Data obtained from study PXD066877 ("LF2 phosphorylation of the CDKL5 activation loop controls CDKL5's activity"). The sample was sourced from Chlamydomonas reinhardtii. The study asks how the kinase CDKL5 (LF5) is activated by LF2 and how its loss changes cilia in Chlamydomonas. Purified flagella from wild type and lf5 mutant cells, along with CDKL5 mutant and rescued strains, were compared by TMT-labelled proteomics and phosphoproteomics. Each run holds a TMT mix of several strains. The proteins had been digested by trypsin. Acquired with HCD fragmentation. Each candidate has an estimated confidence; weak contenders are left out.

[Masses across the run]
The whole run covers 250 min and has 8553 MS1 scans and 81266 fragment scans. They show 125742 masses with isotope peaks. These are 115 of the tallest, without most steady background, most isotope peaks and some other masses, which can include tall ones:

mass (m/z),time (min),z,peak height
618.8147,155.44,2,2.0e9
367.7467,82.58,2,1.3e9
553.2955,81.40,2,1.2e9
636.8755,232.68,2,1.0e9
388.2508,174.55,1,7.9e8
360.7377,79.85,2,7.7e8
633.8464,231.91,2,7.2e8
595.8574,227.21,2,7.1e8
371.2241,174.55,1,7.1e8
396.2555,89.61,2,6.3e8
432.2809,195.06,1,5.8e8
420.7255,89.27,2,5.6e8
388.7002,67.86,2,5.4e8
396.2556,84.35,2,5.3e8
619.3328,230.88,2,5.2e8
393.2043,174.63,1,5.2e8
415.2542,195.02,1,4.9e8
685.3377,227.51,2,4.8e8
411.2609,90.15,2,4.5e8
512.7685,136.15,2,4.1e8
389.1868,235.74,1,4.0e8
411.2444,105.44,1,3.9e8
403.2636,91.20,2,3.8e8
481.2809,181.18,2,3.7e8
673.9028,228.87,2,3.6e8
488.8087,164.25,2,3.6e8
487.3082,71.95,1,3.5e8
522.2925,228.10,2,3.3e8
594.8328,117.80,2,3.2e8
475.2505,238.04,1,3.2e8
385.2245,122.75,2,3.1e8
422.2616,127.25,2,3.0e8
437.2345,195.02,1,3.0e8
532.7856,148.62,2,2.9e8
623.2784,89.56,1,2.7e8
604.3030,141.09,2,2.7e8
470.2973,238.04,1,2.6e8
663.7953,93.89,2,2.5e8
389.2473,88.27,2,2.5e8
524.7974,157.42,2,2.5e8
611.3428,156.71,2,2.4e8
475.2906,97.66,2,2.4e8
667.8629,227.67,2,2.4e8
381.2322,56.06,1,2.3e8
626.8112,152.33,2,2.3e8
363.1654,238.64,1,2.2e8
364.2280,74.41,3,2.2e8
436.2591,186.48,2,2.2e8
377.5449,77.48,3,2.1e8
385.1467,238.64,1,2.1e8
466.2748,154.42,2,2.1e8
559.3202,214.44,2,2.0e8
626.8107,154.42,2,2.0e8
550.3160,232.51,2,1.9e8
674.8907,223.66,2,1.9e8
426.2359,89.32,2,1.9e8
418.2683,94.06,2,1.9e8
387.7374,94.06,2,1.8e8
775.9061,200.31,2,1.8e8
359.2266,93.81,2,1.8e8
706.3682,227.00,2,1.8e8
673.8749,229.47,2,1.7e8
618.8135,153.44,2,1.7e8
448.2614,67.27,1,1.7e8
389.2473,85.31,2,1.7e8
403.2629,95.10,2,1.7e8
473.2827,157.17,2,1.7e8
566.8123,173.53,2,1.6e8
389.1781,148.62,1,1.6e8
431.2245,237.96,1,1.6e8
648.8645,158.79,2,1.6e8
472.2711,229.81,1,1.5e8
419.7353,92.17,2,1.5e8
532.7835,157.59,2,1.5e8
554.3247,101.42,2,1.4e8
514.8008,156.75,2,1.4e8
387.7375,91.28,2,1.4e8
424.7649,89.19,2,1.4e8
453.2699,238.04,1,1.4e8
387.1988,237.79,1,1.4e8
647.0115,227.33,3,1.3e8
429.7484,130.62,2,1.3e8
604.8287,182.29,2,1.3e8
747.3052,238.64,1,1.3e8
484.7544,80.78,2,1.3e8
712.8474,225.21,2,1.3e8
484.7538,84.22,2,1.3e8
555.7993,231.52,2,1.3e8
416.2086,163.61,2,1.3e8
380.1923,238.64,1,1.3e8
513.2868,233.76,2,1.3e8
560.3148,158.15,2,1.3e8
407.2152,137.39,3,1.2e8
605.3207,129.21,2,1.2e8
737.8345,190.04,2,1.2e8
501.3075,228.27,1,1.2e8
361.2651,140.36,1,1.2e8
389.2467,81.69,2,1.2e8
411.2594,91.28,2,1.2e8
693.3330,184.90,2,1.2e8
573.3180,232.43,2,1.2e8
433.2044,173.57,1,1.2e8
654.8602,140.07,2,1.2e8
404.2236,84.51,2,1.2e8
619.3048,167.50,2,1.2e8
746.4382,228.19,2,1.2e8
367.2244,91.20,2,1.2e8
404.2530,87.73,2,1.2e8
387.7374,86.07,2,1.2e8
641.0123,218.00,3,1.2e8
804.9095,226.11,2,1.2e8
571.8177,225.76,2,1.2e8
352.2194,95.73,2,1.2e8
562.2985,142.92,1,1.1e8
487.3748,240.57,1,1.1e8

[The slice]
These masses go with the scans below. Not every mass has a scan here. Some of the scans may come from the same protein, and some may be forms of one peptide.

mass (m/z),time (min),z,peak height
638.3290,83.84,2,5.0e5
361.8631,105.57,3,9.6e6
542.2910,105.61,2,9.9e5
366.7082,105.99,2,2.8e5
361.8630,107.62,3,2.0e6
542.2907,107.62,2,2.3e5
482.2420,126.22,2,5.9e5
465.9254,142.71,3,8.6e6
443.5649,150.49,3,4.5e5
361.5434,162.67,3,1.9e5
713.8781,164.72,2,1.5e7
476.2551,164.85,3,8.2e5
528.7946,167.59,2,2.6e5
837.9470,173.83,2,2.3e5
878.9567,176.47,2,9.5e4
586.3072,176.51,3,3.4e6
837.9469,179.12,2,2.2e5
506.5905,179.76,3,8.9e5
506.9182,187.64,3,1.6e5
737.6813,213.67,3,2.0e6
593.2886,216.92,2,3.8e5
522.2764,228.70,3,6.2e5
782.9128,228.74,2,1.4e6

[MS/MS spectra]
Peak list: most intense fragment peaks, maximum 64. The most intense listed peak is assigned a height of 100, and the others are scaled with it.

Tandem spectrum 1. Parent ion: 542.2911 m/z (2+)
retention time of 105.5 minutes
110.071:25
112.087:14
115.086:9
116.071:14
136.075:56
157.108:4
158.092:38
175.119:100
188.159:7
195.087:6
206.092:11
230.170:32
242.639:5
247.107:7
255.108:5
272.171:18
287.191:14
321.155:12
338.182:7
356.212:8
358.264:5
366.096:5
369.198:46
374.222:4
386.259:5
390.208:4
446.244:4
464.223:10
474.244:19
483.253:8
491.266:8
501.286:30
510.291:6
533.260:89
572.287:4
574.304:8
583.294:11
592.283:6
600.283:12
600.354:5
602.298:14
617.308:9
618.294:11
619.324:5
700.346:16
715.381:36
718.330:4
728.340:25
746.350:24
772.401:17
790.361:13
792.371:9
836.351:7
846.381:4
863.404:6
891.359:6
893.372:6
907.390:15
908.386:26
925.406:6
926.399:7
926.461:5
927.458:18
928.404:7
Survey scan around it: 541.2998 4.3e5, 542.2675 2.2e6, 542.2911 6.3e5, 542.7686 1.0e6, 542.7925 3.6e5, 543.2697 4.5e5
Assigned peaks:
y1 +R	175.119
y3 +GH	369.198
y5 +VD	583.294
b1 +[+229.1629]-G	287.191
b2 +V	386.259
b3 +D	501.286
b4 +V	600.354
b5 +D	715.381
b6 +G	772.401
y1-18	157.108
y1-17	158.092
a2	358.264
imm H	110.071
imm R-17	112.087
cleaved tag	230.170
Best hit: [+229.1629]-GVDVDGHR
ID confidence: near certain, 99%
Other contenders: none in contention
Protein: PNPLA domain-containing protein (CHLRE_03g175100v5, A0A2K3DXB5)

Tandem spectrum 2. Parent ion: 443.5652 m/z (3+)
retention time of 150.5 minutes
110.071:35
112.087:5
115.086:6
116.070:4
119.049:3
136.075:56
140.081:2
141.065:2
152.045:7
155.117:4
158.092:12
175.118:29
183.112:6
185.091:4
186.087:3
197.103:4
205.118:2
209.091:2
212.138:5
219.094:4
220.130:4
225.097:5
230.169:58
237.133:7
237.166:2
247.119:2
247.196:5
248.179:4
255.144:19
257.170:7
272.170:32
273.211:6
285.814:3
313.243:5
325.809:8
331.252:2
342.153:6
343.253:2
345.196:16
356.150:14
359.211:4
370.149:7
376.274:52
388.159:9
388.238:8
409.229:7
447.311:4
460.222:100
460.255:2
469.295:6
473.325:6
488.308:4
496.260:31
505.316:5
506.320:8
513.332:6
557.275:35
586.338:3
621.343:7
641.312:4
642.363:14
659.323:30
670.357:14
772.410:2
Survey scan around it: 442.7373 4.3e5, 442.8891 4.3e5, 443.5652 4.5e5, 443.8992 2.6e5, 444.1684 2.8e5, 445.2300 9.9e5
Assigned peaks:
y1 +R	175.118
y2 +P	272.170
y3 +H	409.229
y3^2	205.118
y4 +S	496.260
y5 +Y	659.323
y6 +L	772.410
b1 +[+229.1629]-D	345.196
b2 +D	460.222
b3 +P	557.275
b4 +L	670.357
y1-17	158.092
y2-17	255.144
y5-18	641.312
a4	642.363
internal-SH-28	197.103
internal-SH	225.097
internal-YSH-18	370.149
internal-YSH	388.159
imm H	110.071
imm R-17	112.087
imm Y	136.075
cleaved tag	230.169
Best hit: [+229.1629]-DDPLYSHPR
ID confidence: near certain, 99%
Other contenders: none in contention
Protein: Uncharacterized protein (CHLRE_01g019100v5, A0A2K3E609)

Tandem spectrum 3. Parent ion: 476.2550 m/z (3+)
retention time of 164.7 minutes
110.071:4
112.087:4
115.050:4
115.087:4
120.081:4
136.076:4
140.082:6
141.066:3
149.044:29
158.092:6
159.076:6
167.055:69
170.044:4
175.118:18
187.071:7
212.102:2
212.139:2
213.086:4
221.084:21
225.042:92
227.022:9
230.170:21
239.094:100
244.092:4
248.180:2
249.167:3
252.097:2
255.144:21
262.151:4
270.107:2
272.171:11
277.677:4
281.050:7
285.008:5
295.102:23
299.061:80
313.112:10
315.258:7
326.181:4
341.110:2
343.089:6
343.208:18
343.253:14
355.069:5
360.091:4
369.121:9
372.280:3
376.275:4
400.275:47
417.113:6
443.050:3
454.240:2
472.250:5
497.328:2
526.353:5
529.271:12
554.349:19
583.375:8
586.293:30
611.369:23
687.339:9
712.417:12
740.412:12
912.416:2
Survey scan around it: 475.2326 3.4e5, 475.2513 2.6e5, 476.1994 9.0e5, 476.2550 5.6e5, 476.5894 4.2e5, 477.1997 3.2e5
Assigned peaks:
y1 +R	175.118
y2 +P	272.171
y3 +A	343.208
y4 +E	472.250
y5 +G	529.271
y6 +G	586.293
y7 +T	687.339
b1 +[+229.1629]-L	343.253
b2 +G	400.275
b3 +P	497.328
b4 +G	554.349
b5 +G	611.369
b6 +E	740.412
y1-17	158.092
y2-17	255.144
y3-17	326.181
y4-18	454.240
y10-18	912.416
a1	315.258
a2	372.280
a4	526.353
a5	583.375
a6	712.417
internal-GPG	212.102
internal-GGE	244.092
imm R-17	112.087
cleaved tag	230.170
Best hit: [+229.1629]-LGPGGETGGEAPR
ID confidence: near certain, 99%
Other contenders: none in contention
Protein: Uncharacterized protein (CHLRE_12g517050v5, A8J6A9)

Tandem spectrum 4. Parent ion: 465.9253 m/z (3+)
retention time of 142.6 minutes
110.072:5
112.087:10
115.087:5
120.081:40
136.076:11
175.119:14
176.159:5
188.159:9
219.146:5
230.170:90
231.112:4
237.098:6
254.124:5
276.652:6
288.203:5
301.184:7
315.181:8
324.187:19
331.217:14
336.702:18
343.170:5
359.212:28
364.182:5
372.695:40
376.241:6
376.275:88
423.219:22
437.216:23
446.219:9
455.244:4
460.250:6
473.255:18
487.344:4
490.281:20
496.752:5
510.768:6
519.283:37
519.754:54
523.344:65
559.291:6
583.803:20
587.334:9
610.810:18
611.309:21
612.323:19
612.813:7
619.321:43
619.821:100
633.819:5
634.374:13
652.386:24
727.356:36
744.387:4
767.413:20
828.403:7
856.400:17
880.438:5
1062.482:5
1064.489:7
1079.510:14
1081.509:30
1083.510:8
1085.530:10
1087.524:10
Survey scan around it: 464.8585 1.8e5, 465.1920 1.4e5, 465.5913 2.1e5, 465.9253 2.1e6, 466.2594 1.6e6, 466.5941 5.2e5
Assigned peaks:
y1 +K[+229.1629]	376.275
y2 +F	523.344
y3 +E	652.386
y4 +D	767.413
y6^2 +NR	519.283
b1 +[+229.1629]-E	359.212
b2 +N	473.255
b3^2 +R	315.181
b4 +D	744.387
b4^2	372.695
b5^2 +E	437.216
y3-18	634.374
y6-17^2	510.768
b2-18	455.244
b4-17	727.356
b4-17^2	364.182
b5-17	856.400
a1	331.217
precursor-17^3	460.250
imm R-17	112.087
imm F	120.081
cleaved tag	230.170
Best hit: [+229.1629]-ENRDEFK[+229.1629]
ID confidence: near certain, 99%
Other contenders: none in contention
Protein: E2 ubiquitin-conjugating enzyme (CHLRE_12g546650v5, A8IYA3)

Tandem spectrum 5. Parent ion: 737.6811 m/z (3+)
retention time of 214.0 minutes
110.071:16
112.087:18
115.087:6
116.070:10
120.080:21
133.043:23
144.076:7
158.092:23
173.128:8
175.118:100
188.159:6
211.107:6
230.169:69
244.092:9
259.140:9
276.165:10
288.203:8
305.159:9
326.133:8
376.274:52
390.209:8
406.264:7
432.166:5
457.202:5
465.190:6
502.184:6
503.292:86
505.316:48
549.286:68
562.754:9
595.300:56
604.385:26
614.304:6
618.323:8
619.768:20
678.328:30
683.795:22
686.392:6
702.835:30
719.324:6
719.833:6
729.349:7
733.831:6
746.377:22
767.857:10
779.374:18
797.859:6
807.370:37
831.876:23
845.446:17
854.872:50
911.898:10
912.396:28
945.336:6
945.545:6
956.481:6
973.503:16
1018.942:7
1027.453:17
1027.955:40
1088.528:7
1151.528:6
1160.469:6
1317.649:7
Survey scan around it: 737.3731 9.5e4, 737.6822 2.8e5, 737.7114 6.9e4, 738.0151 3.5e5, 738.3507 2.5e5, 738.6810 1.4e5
Assigned peaks:
y1 +R	175.118
y2 +T	276.165
y4 +NL	503.292
y5 +D	618.323
y6 +Q	746.377
y7 +V	845.446
y8 +Q	973.503
y9 +D	1088.528
y11^2 +C[+57.0215]R	702.835
y13^2 +EE	831.876
b3 +[+229.1629]-GFD	549.286
b4 +E	678.328
b5 +E	807.370
b8^2 +C[+57.0215]RD	619.768
b9^2 +Q	683.795
b12^2 +VQD	854.872
b13^2 +N	911.898
y1-17	158.092
y2-17	259.140
y6-17	729.349
y8-17	956.481
y10-17^2	614.304
a2	406.264
a5	779.374
internal-DQ	244.092
internal-C[+57.0215]RD	432.166
internal-VQDN	457.202
imm R-17	112.087
imm F	120.080
imm C(cam)	133.043
cleaved tag	230.169
Best hit: [+229.1629]-GFDEEC[+57.0215]RDQVQDNLTR
ID confidence: near certain, 99%
Other contenders: none in contention
Protein: glutathione-disulfide reductase (CHLRE_06g262100v5, A0A2K3DMT3)

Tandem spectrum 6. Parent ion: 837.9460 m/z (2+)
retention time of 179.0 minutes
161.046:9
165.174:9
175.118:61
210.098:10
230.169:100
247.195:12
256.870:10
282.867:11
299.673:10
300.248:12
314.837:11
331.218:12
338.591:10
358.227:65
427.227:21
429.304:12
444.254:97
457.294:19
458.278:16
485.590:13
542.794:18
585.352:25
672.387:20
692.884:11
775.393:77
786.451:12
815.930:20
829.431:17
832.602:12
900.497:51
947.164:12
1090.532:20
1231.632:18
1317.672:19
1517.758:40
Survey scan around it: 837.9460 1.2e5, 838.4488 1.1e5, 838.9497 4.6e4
Assigned peaks:
y1 +R	175.118
y4 +PTA	444.254
y7 +TTE	775.393
y10 +SIN[+0.9840]	1090.532
y12 +VQ	1317.672
b1 +[+229.1629]-Q	358.227
b2 +V	457.294
b3 +Q	585.352
b4 +S	672.387
b6 +IN[+0.9840]	900.497
b9 +TTE	1231.632
y4-17	427.227
a2	429.304
precursor-17^2	829.431
cleaved tag	230.169
Best hit: [+229.1629]-QVQSIN[+0.9840]TTEPTAR
ID confidence: near certain, 98%
Other contenders: none in contention
Protein: Uncharacterized protein (CHLRE_12g517050v5, A8J6A9)

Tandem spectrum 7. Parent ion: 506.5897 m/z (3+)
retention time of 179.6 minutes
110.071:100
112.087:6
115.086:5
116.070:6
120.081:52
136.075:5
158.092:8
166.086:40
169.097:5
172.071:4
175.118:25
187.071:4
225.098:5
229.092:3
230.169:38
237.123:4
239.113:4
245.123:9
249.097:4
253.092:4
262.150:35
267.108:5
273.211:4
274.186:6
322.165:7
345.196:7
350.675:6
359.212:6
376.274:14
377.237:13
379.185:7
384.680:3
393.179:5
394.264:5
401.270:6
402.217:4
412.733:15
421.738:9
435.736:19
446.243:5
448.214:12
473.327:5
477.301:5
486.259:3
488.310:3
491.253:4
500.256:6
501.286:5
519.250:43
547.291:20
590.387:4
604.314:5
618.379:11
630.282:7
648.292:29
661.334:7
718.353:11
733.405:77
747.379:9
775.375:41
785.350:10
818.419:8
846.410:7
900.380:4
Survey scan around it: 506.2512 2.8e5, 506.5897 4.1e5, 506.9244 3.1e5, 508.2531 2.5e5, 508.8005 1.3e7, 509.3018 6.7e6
Assigned peaks:
y1 +R	175.118
y2 +S	262.150
y4 +GE	448.214
y5 +A	519.250
y6 +E	648.292
y7 +H	785.350
y7^2	393.179
y8 +D	900.380
b1 +[+229.1629]-F	377.237
b3 +QL	618.379
b4 +D	733.405
b5^2 +H	435.736
b6^2 +E	500.256
y1-17	158.092
y2-17	245.123
y6-18	630.282
b6-18^2	491.253
a2	477.301
a3	590.387
internal-GE	187.071
internal-DH-28	225.098
internal-HE-28	239.113
internal-HE-18	249.097
internal-DH	253.092
internal-HE	267.108
imm H	110.071
imm R-17	112.087
imm F	120.081
cleaved tag	230.169
Best hit: [+229.1629]-FQLDHEAGESR
ID confidence: near certain, 99%
Other contenders: none in contention
Protein: Uncharacterized protein (CHLRE_12g517050v5, A8J6A9)

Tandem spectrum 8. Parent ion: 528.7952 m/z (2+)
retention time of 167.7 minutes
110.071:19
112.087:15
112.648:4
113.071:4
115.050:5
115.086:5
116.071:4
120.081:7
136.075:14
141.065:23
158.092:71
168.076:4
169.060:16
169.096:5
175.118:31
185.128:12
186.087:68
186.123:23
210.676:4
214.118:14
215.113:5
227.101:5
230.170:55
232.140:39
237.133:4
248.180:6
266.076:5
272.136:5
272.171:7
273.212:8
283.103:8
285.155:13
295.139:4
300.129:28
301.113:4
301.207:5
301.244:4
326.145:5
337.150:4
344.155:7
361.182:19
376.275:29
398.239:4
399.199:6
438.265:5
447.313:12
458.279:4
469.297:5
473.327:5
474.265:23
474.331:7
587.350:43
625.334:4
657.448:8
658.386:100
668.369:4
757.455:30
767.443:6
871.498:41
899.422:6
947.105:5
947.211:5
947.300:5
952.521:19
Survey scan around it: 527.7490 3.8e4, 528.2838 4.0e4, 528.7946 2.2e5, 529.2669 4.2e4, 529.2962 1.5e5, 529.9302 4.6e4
Assigned peaks:
y1 +R	175.118
y2 +G	232.140
y3 +E	361.182
y4 +I	474.265
y5 +L	587.350
y6 +A	658.386
y7 +V	757.455
y8 +N	871.498
b2 +NA	186.087
b3 +N	300.129
b4 +V	399.199
y2-17	215.113
y3-17	344.155
b2-18	168.076
b2-17	169.060
b3-17	283.103
a2	158.092
a3	272.136
internal-AL	185.128
internal-NV-28	186.123
internal-NV	214.118
internal-ANV	285.155
internal-NVAL	398.239
imm R-17	112.087
Best hit: NANVALIEGR
ID confidence: near certain, 99%
Other contenders: none in contention
Protein: glutathione-disulfide reductase (CHLRE_06g262100v5, A0A2K3DMT3)

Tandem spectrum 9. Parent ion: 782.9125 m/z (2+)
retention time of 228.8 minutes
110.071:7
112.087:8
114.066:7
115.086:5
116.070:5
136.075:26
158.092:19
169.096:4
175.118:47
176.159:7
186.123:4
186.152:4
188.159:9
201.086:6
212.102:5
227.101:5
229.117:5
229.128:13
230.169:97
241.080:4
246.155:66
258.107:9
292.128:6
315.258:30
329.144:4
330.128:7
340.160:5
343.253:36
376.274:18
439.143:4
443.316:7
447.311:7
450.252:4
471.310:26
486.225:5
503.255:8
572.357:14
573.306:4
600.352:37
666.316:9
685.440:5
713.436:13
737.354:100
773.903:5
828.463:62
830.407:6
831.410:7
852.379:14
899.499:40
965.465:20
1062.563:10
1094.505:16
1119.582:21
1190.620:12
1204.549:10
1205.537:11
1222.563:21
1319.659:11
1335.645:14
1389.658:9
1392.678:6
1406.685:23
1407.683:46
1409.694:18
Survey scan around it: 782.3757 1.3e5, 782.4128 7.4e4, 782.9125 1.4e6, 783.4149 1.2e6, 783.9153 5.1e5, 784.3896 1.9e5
Assigned peaks:
y1 +R	175.118
y2 +A	246.155
y5 +GAE	503.255
y6 +Y	666.316
y7 +A	737.354
y8 +D	852.379
y9 +I	965.465
y10 +E	1094.505
y11 +Q	1222.563
b1 +[+229.1629]-L	343.253
b2 +Q	471.310
b3 +E	600.352
b4 +I	713.436
b5 +D	828.463
b6 +A	899.499
b7 +Y	1062.563
b8 +G	1119.582
b9 +A	1190.620
b10 +E	1319.659
y1-17	158.092
y2-17	229.128
y5-17	486.225
y11-18	1204.549
y11-17	1205.537
a1	315.258
a2	443.316
a3	572.357
a4	685.440
precursor-18^2	773.903
internal-AE	201.086
internal-ID	229.117
internal-QE	258.107
internal-AYG	292.128
internal-GAEA	329.144
imm R-17	112.087
imm Y	136.075
cleaved tag	230.169
Best hit: [+229.1629]-LQEIDAYGAEAR
ID confidence: near certain, 99%
Other contenders: none in contention
Protein: ABC transporter domain-containing protein (CHLRE_11g478128v5, A0A2K3D8H9)

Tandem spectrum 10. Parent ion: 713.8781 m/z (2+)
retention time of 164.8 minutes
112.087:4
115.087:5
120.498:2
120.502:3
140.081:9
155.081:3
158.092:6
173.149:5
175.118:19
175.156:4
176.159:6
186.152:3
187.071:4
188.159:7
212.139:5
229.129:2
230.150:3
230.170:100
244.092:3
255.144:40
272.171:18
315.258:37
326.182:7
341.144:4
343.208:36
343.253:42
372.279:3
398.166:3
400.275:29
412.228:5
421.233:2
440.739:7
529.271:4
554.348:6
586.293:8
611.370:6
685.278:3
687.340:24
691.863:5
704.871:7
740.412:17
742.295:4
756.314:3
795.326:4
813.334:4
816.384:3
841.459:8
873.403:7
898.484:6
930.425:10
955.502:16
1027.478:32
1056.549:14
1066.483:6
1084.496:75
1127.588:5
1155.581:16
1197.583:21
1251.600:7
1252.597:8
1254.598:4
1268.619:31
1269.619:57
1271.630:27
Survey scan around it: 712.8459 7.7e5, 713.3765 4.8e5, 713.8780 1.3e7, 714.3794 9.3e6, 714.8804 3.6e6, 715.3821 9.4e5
The same neutral mass as scan 3, at another charge and at about the same time. Recurring here: scan 3's b5, b6, y1, y2, y3, y5, y6 and y7.
Assigned peaks:
y1 +R	175.118
y2 +P	272.171
y3 +A	343.208
y5 +GE	529.271
y6 +G	586.293
y7 +T	687.340
y8 +E	816.384
y9 +G	873.403
y10 +G	930.425
y11 +P	1027.478
y12 +G	1084.496
b1 +[+229.1629]-L	343.253
b2 +G	400.275
b4 +PG	554.348
b5 +G	611.370
b6 +E	740.412
b7 +T	841.459
b8 +G	898.484
b9 +G	955.502
b11 +EA	1155.581
y1-17	158.092
y2-17	255.144
y3-17	326.182
y12-18	1066.483
a1	315.258
a2	372.279
a11	1127.588
precursor-18^2	704.871
internal-GP	155.081
internal-GE	187.071
internal-GGE	244.092
internal-PGGE	341.144
imm R-17	112.087
cleaved tag	230.170
Best hit: [+229.1629]-LGPGGETGGEAPR
ID confidence: near certain, 99%
Other contenders: none in contention
Protein: Uncharacterized protein (CHLRE_12g517050v5, A8J6A9)

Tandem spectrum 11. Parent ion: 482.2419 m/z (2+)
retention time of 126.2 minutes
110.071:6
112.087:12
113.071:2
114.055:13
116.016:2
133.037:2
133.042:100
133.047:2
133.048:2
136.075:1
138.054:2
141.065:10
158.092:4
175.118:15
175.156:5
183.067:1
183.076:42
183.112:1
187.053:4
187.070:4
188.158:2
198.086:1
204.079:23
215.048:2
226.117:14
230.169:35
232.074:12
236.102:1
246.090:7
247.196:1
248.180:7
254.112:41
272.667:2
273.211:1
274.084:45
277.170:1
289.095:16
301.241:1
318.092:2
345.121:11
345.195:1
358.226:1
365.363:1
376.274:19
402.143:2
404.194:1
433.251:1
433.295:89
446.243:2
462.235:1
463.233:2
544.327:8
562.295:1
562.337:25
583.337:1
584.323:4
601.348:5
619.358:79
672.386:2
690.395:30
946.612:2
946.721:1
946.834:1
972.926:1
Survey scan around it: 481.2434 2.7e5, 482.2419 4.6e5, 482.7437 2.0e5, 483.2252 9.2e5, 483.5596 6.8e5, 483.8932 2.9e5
Assigned peaks:
y1 +K[+229.1629]	376.274
y2 +G	433.295
y3 +E	562.337
y4 +G	619.358
y5 +A	690.395
b1 +[+42.0106]-A	114.055
b2 +C[+57.0215]	274.084
b3 +A	345.121
b4 +G	402.143
y3-18	544.327
y4-18	601.348
y5-18	672.386
a2	246.090
internal-GE	187.070
internal-C[+57.0215]A-28	204.079
internal-C[+57.0215]A	232.074
internal-C[+57.0215]AG	289.095
imm C(cam)	133.042
cleaved tag	230.169
Best hit: [+42.0106]-AC[+57.0215]AGEGK[+229.1629]
ID confidence: near certain, 99%
Other contenders: none in contention
Protein: PNPLA domain-containing protein (CHLRE_03g175100v5, A0A2K3DXB5)

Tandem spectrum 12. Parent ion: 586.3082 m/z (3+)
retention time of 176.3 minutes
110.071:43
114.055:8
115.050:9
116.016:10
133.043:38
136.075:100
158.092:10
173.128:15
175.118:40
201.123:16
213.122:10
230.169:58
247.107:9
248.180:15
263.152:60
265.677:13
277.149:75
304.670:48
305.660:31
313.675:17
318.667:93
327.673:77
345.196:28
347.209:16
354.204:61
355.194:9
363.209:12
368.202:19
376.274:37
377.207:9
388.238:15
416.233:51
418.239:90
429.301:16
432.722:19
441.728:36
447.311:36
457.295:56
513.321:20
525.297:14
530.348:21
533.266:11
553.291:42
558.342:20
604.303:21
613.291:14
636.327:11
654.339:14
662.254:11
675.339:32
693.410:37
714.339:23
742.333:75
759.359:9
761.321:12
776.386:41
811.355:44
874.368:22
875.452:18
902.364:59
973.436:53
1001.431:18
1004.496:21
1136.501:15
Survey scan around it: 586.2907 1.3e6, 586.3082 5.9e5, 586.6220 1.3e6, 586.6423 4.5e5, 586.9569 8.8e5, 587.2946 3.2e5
Assigned peaks:
y1 +R	175.118
y4 +GSV	418.239
y5 +D	533.266
y6 +A	604.303
y7 +A	675.339
y8 +T	776.386
y9 +V	875.452
y10 +E	1004.496
b1 +[+229.1629]-D	345.196
b2 +A	416.233
b3 +H	553.291
b3^2	277.149
b4 +T	654.339
b4^2	327.673
b5^2 +V	377.207
b6^2 +E	441.728
y1-17	158.092
y8-17	759.359
b4-18	636.327
b4-18^2	318.667
b5-18^2	368.202
b6-18^2	432.722
a2	388.238
a3	525.297
internal-TV-28	173.128
internal-TV	201.123
imm H	110.071
cleaved tag	230.169
Best hit: [+229.1629]-DAHTVEVTAADGSVR
ID confidence: near certain, 99%
Other contenders: none in contention
Protein: glutathione-disulfide reductase (CHLRE_06g262100v5, A0A2K3DMT3)

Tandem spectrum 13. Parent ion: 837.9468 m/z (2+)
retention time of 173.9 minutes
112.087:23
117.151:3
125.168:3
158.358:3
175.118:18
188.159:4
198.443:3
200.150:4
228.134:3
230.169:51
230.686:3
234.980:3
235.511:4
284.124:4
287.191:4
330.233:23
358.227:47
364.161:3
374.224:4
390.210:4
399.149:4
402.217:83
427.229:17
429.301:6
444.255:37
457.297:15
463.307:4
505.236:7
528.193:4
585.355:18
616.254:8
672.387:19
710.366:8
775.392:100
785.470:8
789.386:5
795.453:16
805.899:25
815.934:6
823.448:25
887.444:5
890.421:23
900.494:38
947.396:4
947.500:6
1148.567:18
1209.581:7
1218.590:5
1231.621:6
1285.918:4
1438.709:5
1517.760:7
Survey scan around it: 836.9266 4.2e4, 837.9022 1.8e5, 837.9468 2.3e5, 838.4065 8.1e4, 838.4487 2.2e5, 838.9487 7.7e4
Same precursor as scan 6, but 5 min earlier. Recurring here: that scan's b1, b2, b3, b4, b6, y1, y4 and y7.
Assigned peaks:
y1 +R	175.118
y4 +PTA	444.255
y7 +TTE	775.392
y8 +N[+0.9840]	890.421
y11 +QSI	1218.590
b1 +[+229.1629]-Q	358.227
b2 +V	457.297
b3 +Q	585.355
b4 +S	672.387
b5 +I	785.470
b6 +N[+0.9840]	900.494
y4-17	427.229
a1	330.233
a2	429.301
internal-VQ	228.134
imm R-17	112.087
cleaved tag	230.169
Best hit: [+229.1629]-QVQSIN[+0.9840]TTEPTAR
ID confidence: near certain, 99%
Other contenders: none in contention
Protein: Uncharacterized protein (CHLRE_12g517050v5, A8J6A9)

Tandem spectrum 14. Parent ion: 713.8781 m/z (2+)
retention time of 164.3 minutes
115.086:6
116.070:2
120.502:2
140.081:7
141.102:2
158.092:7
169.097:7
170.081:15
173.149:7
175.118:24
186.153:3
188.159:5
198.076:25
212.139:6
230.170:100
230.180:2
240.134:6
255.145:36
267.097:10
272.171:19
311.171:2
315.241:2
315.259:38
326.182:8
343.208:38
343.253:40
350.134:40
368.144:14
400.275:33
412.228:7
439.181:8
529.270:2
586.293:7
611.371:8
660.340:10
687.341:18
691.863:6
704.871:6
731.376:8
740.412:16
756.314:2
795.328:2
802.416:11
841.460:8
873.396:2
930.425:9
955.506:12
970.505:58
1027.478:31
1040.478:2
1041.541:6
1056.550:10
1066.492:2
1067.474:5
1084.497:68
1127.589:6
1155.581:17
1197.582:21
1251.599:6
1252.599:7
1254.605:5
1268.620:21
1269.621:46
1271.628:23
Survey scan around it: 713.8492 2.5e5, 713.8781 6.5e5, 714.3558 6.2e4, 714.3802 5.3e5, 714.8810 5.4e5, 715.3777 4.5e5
Same precursor as scan 10. The peaks in common include scan 10's y3, y5, y6, y7, y9, y10, y11 and y12.
Assigned peaks:
y1 +R	175.118
y2 +P	272.171
y3 +A	343.208
y5 +GE	529.270
y6 +G	586.293
y7 +T	687.341
y9 +GE	873.396
y10 +G	930.425
y11 +P	1027.478
y12 +G	1084.497
b1 +[+229.1629]-L	343.253
b2 +G	400.275
b5 +PGG	611.371
b6 +E	740.412
b7 +T	841.460
b9 +GG	955.506
b11 +EA	1155.581
y1-17	158.092
y2-17	255.145
y3-17	326.182
y12-18	1066.492
y12-17	1067.474
a1	315.259
a11	1127.589
precursor-18^2	704.871
internal-AP-28	141.102
internal-AP	169.097
cleaved tag	230.170
Best hit: [+229.1629]-LGPGGETGGEAPR
ID confidence: near certain, 99%
Other contenders: none in contention
Protein: Uncharacterized protein (CHLRE_12g517050v5, A8J6A9)

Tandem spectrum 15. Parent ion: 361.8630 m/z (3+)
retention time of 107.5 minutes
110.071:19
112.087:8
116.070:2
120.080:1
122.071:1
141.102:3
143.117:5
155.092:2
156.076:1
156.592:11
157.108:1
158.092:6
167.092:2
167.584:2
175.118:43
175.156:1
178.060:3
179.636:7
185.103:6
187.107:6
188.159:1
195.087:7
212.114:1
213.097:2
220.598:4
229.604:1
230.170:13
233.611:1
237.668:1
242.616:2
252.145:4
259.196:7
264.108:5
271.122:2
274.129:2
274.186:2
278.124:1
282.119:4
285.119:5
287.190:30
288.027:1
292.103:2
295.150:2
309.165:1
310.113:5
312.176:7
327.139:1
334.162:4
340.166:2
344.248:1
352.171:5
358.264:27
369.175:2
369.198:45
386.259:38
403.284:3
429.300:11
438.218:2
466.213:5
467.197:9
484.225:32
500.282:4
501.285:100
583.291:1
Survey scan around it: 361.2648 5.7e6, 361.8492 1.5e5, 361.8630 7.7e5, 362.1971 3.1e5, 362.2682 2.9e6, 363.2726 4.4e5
Same neutral mass as scan 1, at another charge, but 2 min later. Recurring here: that scan's b1, b2, b3, y1, y3 and y5.
Assigned peaks:
y1 +R	175.118
y2 +H	312.176
y2^2	156.592
y3 +G	369.198
y3^2	185.103
y4 +D	484.225
y4^2	242.616
y5 +V	583.291
b1 +[+229.1629]-G	287.190
b2 +V	386.259
b3 +D	501.285
y1-18	157.108
y1-17	158.092
y2-17	295.150
y3-17	352.171
y4-18	466.213
y4-17	467.197
y4-18^2	233.611
a1	259.196
a2	358.264
internal-GH-28	167.092
internal-GH	195.087
internal-DGH	310.113
imm H	110.071
imm R-17	112.087
cleaved tag	230.170
Best hit: [+229.1629]-GVDVDGHR
ID confidence: near certain, 99%
Other contenders: none in contention
Protein: PNPLA domain-containing protein (CHLRE_03g175100v5, A0A2K3DXB5)

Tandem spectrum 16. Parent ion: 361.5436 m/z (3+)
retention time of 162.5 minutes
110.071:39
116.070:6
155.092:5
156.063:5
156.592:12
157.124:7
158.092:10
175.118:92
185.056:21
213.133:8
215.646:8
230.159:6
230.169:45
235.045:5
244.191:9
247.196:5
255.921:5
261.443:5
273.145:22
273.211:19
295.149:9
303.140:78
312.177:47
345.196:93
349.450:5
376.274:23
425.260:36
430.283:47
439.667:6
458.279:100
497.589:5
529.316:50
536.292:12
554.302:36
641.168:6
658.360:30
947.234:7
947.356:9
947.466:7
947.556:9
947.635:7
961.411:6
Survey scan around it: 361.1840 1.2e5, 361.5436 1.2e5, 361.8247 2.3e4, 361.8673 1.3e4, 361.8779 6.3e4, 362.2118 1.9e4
Assigned peaks:
y1 +R	175.118
y2 +H	312.177
y2^2	156.592
y3 +L	425.260
y3^2	213.133
y4 +E	554.302
b1 +[+229.1629]-D	345.196
b2 +I	458.279
b3 +A	529.316
b4 +E	658.360
y1-17	158.092
y2-17	295.149
y4-18	536.292
a2	430.283
imm H	110.071
cleaved tag	230.169
Best hit: [+229.1629]-DIAELHR
ID confidence: near certain, 98%
Other contenders: none in contention
Protein: Uncharacterized protein (CHLRE_06g278221v5, A0A2K3DP79)

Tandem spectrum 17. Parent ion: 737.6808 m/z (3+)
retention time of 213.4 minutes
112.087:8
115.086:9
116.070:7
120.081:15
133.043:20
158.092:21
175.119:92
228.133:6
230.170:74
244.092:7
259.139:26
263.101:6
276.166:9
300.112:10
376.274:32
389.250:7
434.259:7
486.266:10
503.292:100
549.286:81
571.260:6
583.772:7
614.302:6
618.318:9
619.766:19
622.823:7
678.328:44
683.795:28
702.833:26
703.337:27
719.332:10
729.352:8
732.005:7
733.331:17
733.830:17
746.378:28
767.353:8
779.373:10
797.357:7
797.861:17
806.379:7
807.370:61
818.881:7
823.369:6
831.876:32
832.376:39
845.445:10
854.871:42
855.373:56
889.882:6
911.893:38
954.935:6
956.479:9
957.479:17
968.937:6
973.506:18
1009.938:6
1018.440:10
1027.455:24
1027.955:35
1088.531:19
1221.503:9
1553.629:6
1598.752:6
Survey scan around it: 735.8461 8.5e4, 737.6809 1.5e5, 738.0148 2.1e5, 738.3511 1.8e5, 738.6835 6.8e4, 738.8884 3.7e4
Same precursor as scan 5. Recurring here: scan 5's y4, y5, y6, y7, y8, y9, y11^2 and y13^2.
Assigned peaks:
y1 +R	175.119
y2 +T	276.166
y3 +L	389.250
y4 +N	503.292
y5 +D	618.318
y6 +Q	746.378
y7 +V	845.445
y8 +Q	973.506
y9 +D	1088.531
y10^2 +R	622.823
y11^2 +C[+57.0215]	702.833
y12^2 +E	767.353
y13^2 +E	831.876
b2 +[+229.1629]-GF	434.259
b3 +D	549.286
b4 +E	678.328
b5 +E	807.370
b8^2 +C[+57.0215]RD	619.766
b9^2 +Q	683.795
b10^2 +V	733.331
b11^2 +Q	797.357
b12^2 +D	854.871
b13^2 +N	911.893
y1-17	158.092
y2-17	259.139
y4-17	486.266
y6-17	729.352
y8-17	956.479
y10-17^2	614.302
y13-17^2	823.369
b8-17	1221.503
a5	779.373
precursor-17^3	732.005
internal-QV	228.133
internal-DQ	244.092
internal-FD	263.101
imm R-17	112.087
imm F	120.081
imm C(cam)	133.043
cleaved tag	230.170
y11^2 isotope	703.337
b10^2 isotope	733.830
y13^2 isotope	832.376
b12^2 isotope	855.373
Best hit: [+229.1629]-GFDEEC[+57.0215]RDQVQDNLTR
ID confidence: near certain, 99%
Other contenders: none in contention
Protein: glutathione-disulfide reductase (CHLRE_06g262100v5, A0A2K3DMT3)

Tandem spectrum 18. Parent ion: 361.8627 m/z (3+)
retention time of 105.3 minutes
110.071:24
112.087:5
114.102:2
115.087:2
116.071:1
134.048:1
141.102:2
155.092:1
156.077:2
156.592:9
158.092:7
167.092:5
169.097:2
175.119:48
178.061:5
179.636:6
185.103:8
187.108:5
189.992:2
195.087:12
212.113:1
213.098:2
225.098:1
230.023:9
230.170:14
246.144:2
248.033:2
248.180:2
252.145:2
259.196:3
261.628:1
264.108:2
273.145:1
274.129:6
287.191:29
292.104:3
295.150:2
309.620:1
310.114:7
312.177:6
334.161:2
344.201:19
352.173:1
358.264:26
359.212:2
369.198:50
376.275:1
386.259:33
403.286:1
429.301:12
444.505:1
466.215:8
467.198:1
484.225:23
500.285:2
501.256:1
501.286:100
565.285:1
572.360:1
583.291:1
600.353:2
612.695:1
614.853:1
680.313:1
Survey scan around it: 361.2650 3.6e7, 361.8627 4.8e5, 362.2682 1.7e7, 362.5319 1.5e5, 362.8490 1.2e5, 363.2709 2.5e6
Same precursor as scan 15, but 2 min earlier. Shared peaks include scan 15's b3, y1, y2, y2^2, y3, y3^2, y4 and y5.
Assigned peaks:
y1 +R	175.119
y2 +H	312.177
y2^2	156.592
y3 +G	369.198
y3^2	185.103
y4 +D	484.225
y5 +V	583.291
b1 +[+229.1629]-G	287.191
b2 +V	386.259
b3 +D	501.286
b4 +V	600.353
y1-17	158.092
y2-17	295.150
y3-17	352.173
y4-18	466.215
y4-17	467.198
y5-18	565.285
y6-18	680.313
a1	259.196
a2	358.264
a4	572.360
internal-GH-28	167.092
internal-GH	195.087
internal-DGH	310.114
imm H	110.071
imm R-17	112.087
cleaved tag	230.170
Best hit: [+229.1629]-GVDVDGHR
ID confidence: near certain, 99%
Other contenders: none in contention
Protein: PNPLA domain-containing protein (CHLRE_03g175100v5, A0A2K3DXB5)

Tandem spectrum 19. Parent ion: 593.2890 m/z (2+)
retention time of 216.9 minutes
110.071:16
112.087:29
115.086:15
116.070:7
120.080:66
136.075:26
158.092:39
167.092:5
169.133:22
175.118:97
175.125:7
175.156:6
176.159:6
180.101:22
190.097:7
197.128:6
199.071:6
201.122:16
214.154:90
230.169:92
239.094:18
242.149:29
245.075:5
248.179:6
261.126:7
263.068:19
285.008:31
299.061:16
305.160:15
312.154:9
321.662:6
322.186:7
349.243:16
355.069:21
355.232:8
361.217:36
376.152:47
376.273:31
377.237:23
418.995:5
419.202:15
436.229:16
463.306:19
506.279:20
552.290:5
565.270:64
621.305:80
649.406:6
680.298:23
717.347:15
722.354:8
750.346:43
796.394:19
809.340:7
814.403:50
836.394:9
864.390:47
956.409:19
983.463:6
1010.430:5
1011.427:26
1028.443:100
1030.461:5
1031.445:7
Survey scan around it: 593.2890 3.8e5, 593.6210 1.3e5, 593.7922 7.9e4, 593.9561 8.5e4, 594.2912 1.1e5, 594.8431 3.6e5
Assigned peaks:
y1 +R	175.118
y2 +F	322.186
y3 +N	436.229
y4 +E	565.270
y5 +D	680.298
y6 +E	809.340
b1 +[+229.1629]-F	377.237
b2 +E	506.279
b3 +D	621.305
b4 +E	750.346
b5 +N	864.390
y1-17	158.092
y2-17	305.160
y3-17	419.202
a1	349.243
a4	722.354
a5	836.394
imm R-17	112.087
imm F	120.080
cleaved tag	230.169
Best hit: [+229.1629]-FEDENFR
ID confidence: near certain, 99%
Other contenders: none in contention
Protein: Peptidyl-prolyl cis-trans isomerase (CHLRE_13g588100v5, A8HUU9)

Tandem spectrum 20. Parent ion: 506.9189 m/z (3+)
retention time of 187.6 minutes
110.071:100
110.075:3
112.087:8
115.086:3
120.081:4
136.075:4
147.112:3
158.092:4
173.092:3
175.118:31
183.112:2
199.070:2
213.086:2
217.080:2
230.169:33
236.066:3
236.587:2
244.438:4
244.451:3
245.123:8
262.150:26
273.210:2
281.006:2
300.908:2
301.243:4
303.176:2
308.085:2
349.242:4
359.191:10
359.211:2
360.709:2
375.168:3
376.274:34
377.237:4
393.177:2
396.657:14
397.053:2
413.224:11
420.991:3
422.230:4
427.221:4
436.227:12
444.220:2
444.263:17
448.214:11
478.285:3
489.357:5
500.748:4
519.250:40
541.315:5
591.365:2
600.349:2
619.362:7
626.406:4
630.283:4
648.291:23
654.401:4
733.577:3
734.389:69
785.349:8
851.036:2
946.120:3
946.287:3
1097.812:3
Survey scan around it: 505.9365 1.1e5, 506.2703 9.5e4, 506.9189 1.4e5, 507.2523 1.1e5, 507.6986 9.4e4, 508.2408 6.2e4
Against scan 7, this peptide measures about 0.99 Da heavier. Recurring here: scan 7's b1, y1, y2, y4, y5, y6, y7 and y7^2. Moved by the same mass, divided by the ion's charge: that scan's b3 to 619.362, b4 to 734.389, b5^2 to 436.227, b6^2 to 500.748.
Assigned peaks:
y1 +R	175.118
y2 +S	262.150
y4 +GE	448.214
y5 +A	519.250
y6 +E	648.291
y7 +H	785.349
y7^2	393.177
b1 +[+229.1629]-F	377.237
b3 +Q[+0.9840]L	619.362
b4 +D	734.389
b5^2 +H	436.227
b6^2 +E	500.748
y1-17	158.092
y2-17	245.123
y6-18	630.283
b5-18^2	427.221
a1	349.242
a2	478.285
a3	591.365
internal-ES-18	199.070
internal-ES	217.080
imm H	110.071
imm R-17	112.087
imm F	120.081
cleaved tag	230.169
Best hit: [+229.1629]-FQ[+0.9840]LDHEAGESR
ID confidence: near certain, 98%
Other contenders: none in contention
Protein: Uncharacterized protein (CHLRE_12g517050v5, A8J6A9)

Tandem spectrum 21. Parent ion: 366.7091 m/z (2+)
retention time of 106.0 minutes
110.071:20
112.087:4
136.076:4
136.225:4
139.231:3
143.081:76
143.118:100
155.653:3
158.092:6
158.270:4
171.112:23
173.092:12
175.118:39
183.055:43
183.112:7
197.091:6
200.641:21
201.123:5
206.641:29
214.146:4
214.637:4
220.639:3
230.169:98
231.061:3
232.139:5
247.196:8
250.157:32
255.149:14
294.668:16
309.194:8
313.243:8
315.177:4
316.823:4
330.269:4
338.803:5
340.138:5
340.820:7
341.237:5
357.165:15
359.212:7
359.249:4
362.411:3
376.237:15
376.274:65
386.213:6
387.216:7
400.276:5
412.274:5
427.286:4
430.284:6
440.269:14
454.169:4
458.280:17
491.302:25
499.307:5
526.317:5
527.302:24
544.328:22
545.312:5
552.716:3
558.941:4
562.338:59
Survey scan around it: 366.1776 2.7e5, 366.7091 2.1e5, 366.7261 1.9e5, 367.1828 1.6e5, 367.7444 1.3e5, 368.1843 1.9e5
Assigned peaks: none
Best hit: no peptide assigned

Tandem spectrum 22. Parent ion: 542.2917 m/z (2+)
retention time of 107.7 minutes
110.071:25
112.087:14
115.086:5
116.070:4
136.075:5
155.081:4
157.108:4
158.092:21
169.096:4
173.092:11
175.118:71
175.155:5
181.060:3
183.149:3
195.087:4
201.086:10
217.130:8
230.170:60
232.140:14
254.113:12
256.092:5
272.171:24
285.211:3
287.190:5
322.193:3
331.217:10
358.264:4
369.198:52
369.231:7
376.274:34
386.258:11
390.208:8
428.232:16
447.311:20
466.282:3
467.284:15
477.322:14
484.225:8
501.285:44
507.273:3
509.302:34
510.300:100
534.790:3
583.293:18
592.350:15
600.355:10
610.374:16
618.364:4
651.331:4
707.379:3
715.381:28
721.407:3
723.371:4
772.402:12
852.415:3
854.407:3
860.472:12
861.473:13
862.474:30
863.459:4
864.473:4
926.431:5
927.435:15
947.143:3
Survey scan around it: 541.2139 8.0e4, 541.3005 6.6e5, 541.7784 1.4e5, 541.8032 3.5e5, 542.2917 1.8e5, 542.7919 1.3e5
The same precursor as scan 1, but 2 min later. Shared peaks include scan 1's b2, b3, b4, b5, b6, y1, y3 and y5.
Assigned peaks:
y1 +R	175.118
y3 +GH	369.198
y4 +D	484.225
y5 +V	583.293
b1 +[+229.1629]-G	287.190
b2 +V	386.258
b3 +D	501.285
b4 +V	600.355
b5 +D	715.381
b6 +G	772.402
y1-18	157.108
y1-17	158.092
a2	358.264
imm H	110.071
imm R-17	112.087
cleaved tag	230.170
Best hit: [+229.1629]-GVDVDGHR
ID confidence: near certain, 99%
Other contenders: none in contention
Protein: PNPLA domain-containing protein (CHLRE_03g175100v5, A0A2K3DXB5)

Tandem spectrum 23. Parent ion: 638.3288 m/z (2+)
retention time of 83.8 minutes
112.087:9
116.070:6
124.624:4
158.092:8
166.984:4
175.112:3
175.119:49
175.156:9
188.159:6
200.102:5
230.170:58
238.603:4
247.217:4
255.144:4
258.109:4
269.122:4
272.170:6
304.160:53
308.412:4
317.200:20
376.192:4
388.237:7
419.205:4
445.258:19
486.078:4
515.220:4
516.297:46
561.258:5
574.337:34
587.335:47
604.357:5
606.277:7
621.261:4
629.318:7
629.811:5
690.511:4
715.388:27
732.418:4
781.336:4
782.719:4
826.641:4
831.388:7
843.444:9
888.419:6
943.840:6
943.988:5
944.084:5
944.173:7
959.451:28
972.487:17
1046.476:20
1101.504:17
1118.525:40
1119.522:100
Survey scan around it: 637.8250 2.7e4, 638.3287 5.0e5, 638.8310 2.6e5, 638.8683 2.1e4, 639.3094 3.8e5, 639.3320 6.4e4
Assigned peaks:
y1 +R	175.119
y2 +E	304.160
y4 +QE	561.258
y7 +AAQ	831.388
y8 +G	888.419
y9 +A	959.451
b1 +[+229.1629]-S	317.200
b2 +A	388.237
b3 +G	445.258
b4 +A	516.297
b5 +A	587.335
b6 +Q	715.388
b7 +Q	843.444
b8 +E	972.487
y1-17	158.092
precursor-18^2	629.318
precursor-17^2	629.811
internal-AQ	200.102
internal-QE	258.109
imm R-17	112.087
cleaved tag	230.170
Best hit: [+229.1629]-SAGAAQQEER
ID confidence: near certain, 99%
Other contenders: none in contention
Protein: PNPLA domain-containing protein (CHLRE_03g175100v5, A0A2K3DXB5)

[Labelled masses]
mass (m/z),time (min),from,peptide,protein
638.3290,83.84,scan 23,[+229.1629]-SAGAAQQEER,PNPLA domain-containing protein (A0A2K3DXB5)
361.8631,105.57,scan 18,[+229.1629]-GVDVDGHR,PNPLA domain-containing protein (A0A2K3DXB5)
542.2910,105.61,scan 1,[+229.1629]-GVDVDGHR,PNPLA domain-containing protein (A0A2K3DXB5)
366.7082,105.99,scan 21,unassigned,-
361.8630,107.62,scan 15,[+229.1629]-GVDVDGHR,PNPLA domain-containing protein (A0A2K3DXB5)
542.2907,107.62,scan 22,[+229.1629]-GVDVDGHR,PNPLA domain-containing protein (A0A2K3DXB5)
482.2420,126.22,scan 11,[+42.0106]-AC[+57.0215]AGEGK[+229.1629],PNPLA domain-containing protein (A0A2K3DXB5)
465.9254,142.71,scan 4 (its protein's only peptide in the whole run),[+229.1629]-ENRDEFK[+229.1629],E2 ubiquitin-conjugating enzyme (A8IYA3) (rests on one peptide)
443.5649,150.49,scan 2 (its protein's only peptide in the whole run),[+229.1629]-DDPLYSHPR,Uncharacterized protein (A0A2K3E609) (rests on one peptide)
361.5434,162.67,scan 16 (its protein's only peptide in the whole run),[+229.1629]-DIAELHR,Uncharacterized protein (A0A2K3DP79) (rests on one peptide)
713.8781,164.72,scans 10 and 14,[+229.1629]-LGPGGETGGEAPR,Uncharacterized protein (A8J6A9)
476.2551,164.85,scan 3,[+229.1629]-LGPGGETGGEAPR,Uncharacterized protein (A8J6A9)
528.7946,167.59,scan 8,NANVALIEGR,glutathione-disulfide reductase (A0A2K3DMT3)
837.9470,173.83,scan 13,[+229.1629]-QVQSIN[+0.9840]TTEPTAR,Uncharacterized protein (A8J6A9)
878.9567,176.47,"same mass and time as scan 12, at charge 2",[+229.1629]-DAHTVEVTAADGSVR,glutathione-disulfide reductase (A0A2K3DMT3)
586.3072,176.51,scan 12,[+229.1629]-DAHTVEVTAADGSVR,glutathione-disulfide reductase (A0A2K3DMT3)
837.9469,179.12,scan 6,[+229.1629]-QVQSIN[+0.9840]TTEPTAR,Uncharacterized protein (A8J6A9)
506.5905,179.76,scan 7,[+229.1629]-FQLDHEAGESR,Uncharacterized protein (A8J6A9)
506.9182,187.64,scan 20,[+229.1629]-FQ[+0.9840]LDHEAGESR,Uncharacterized protein (A8J6A9)
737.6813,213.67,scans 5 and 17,[+229.1629]-GFDEEC[+57.0215]RDQVQDNLTR,glutathione-disulfide reductase (A0A2K3DMT3)
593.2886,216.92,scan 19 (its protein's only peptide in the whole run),[+229.1629]-FEDENFR,Peptidyl-prolyl cis-trans isomerase (A8HUU9) (rests on one peptide)
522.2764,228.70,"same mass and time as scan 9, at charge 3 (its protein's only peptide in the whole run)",[+229.1629]-LQEIDAYGAEAR,ABC transporter domain-containing protein (A0A2K3D8H9) (rests on one peptide)
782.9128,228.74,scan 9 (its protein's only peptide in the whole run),[+229.1629]-LQEIDAYGAEAR,ABC transporter domain-containing protein (A0A2K3D8H9) (rests on one peptide)

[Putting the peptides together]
- Scans 1, 11, 15, 18, 22 and 23: 3 peptides of PNPLA domain-containing protein (CHLRE_03g175100v5, A0A2K3DXB5). These scans cover residues 2-8, 168-175 and 404-413 of its 594 residues.
- Scans 3, 6, 7, 10, 13, 14 and 20: 3 peptides of Uncharacterized protein (CHLRE_12g517050v5, A8J6A9). These scans cover residues 82-92, 97-109 and 131-143 of its 310 residues.
- Scans 5, 8, 12 and 17: 3 peptides of glutathione-disulfide reductase (CHLRE_06g262100v5, A0A2K3DMT3). These scans cover residues 123-132, 137-151 and 232-247 of its 493 residues.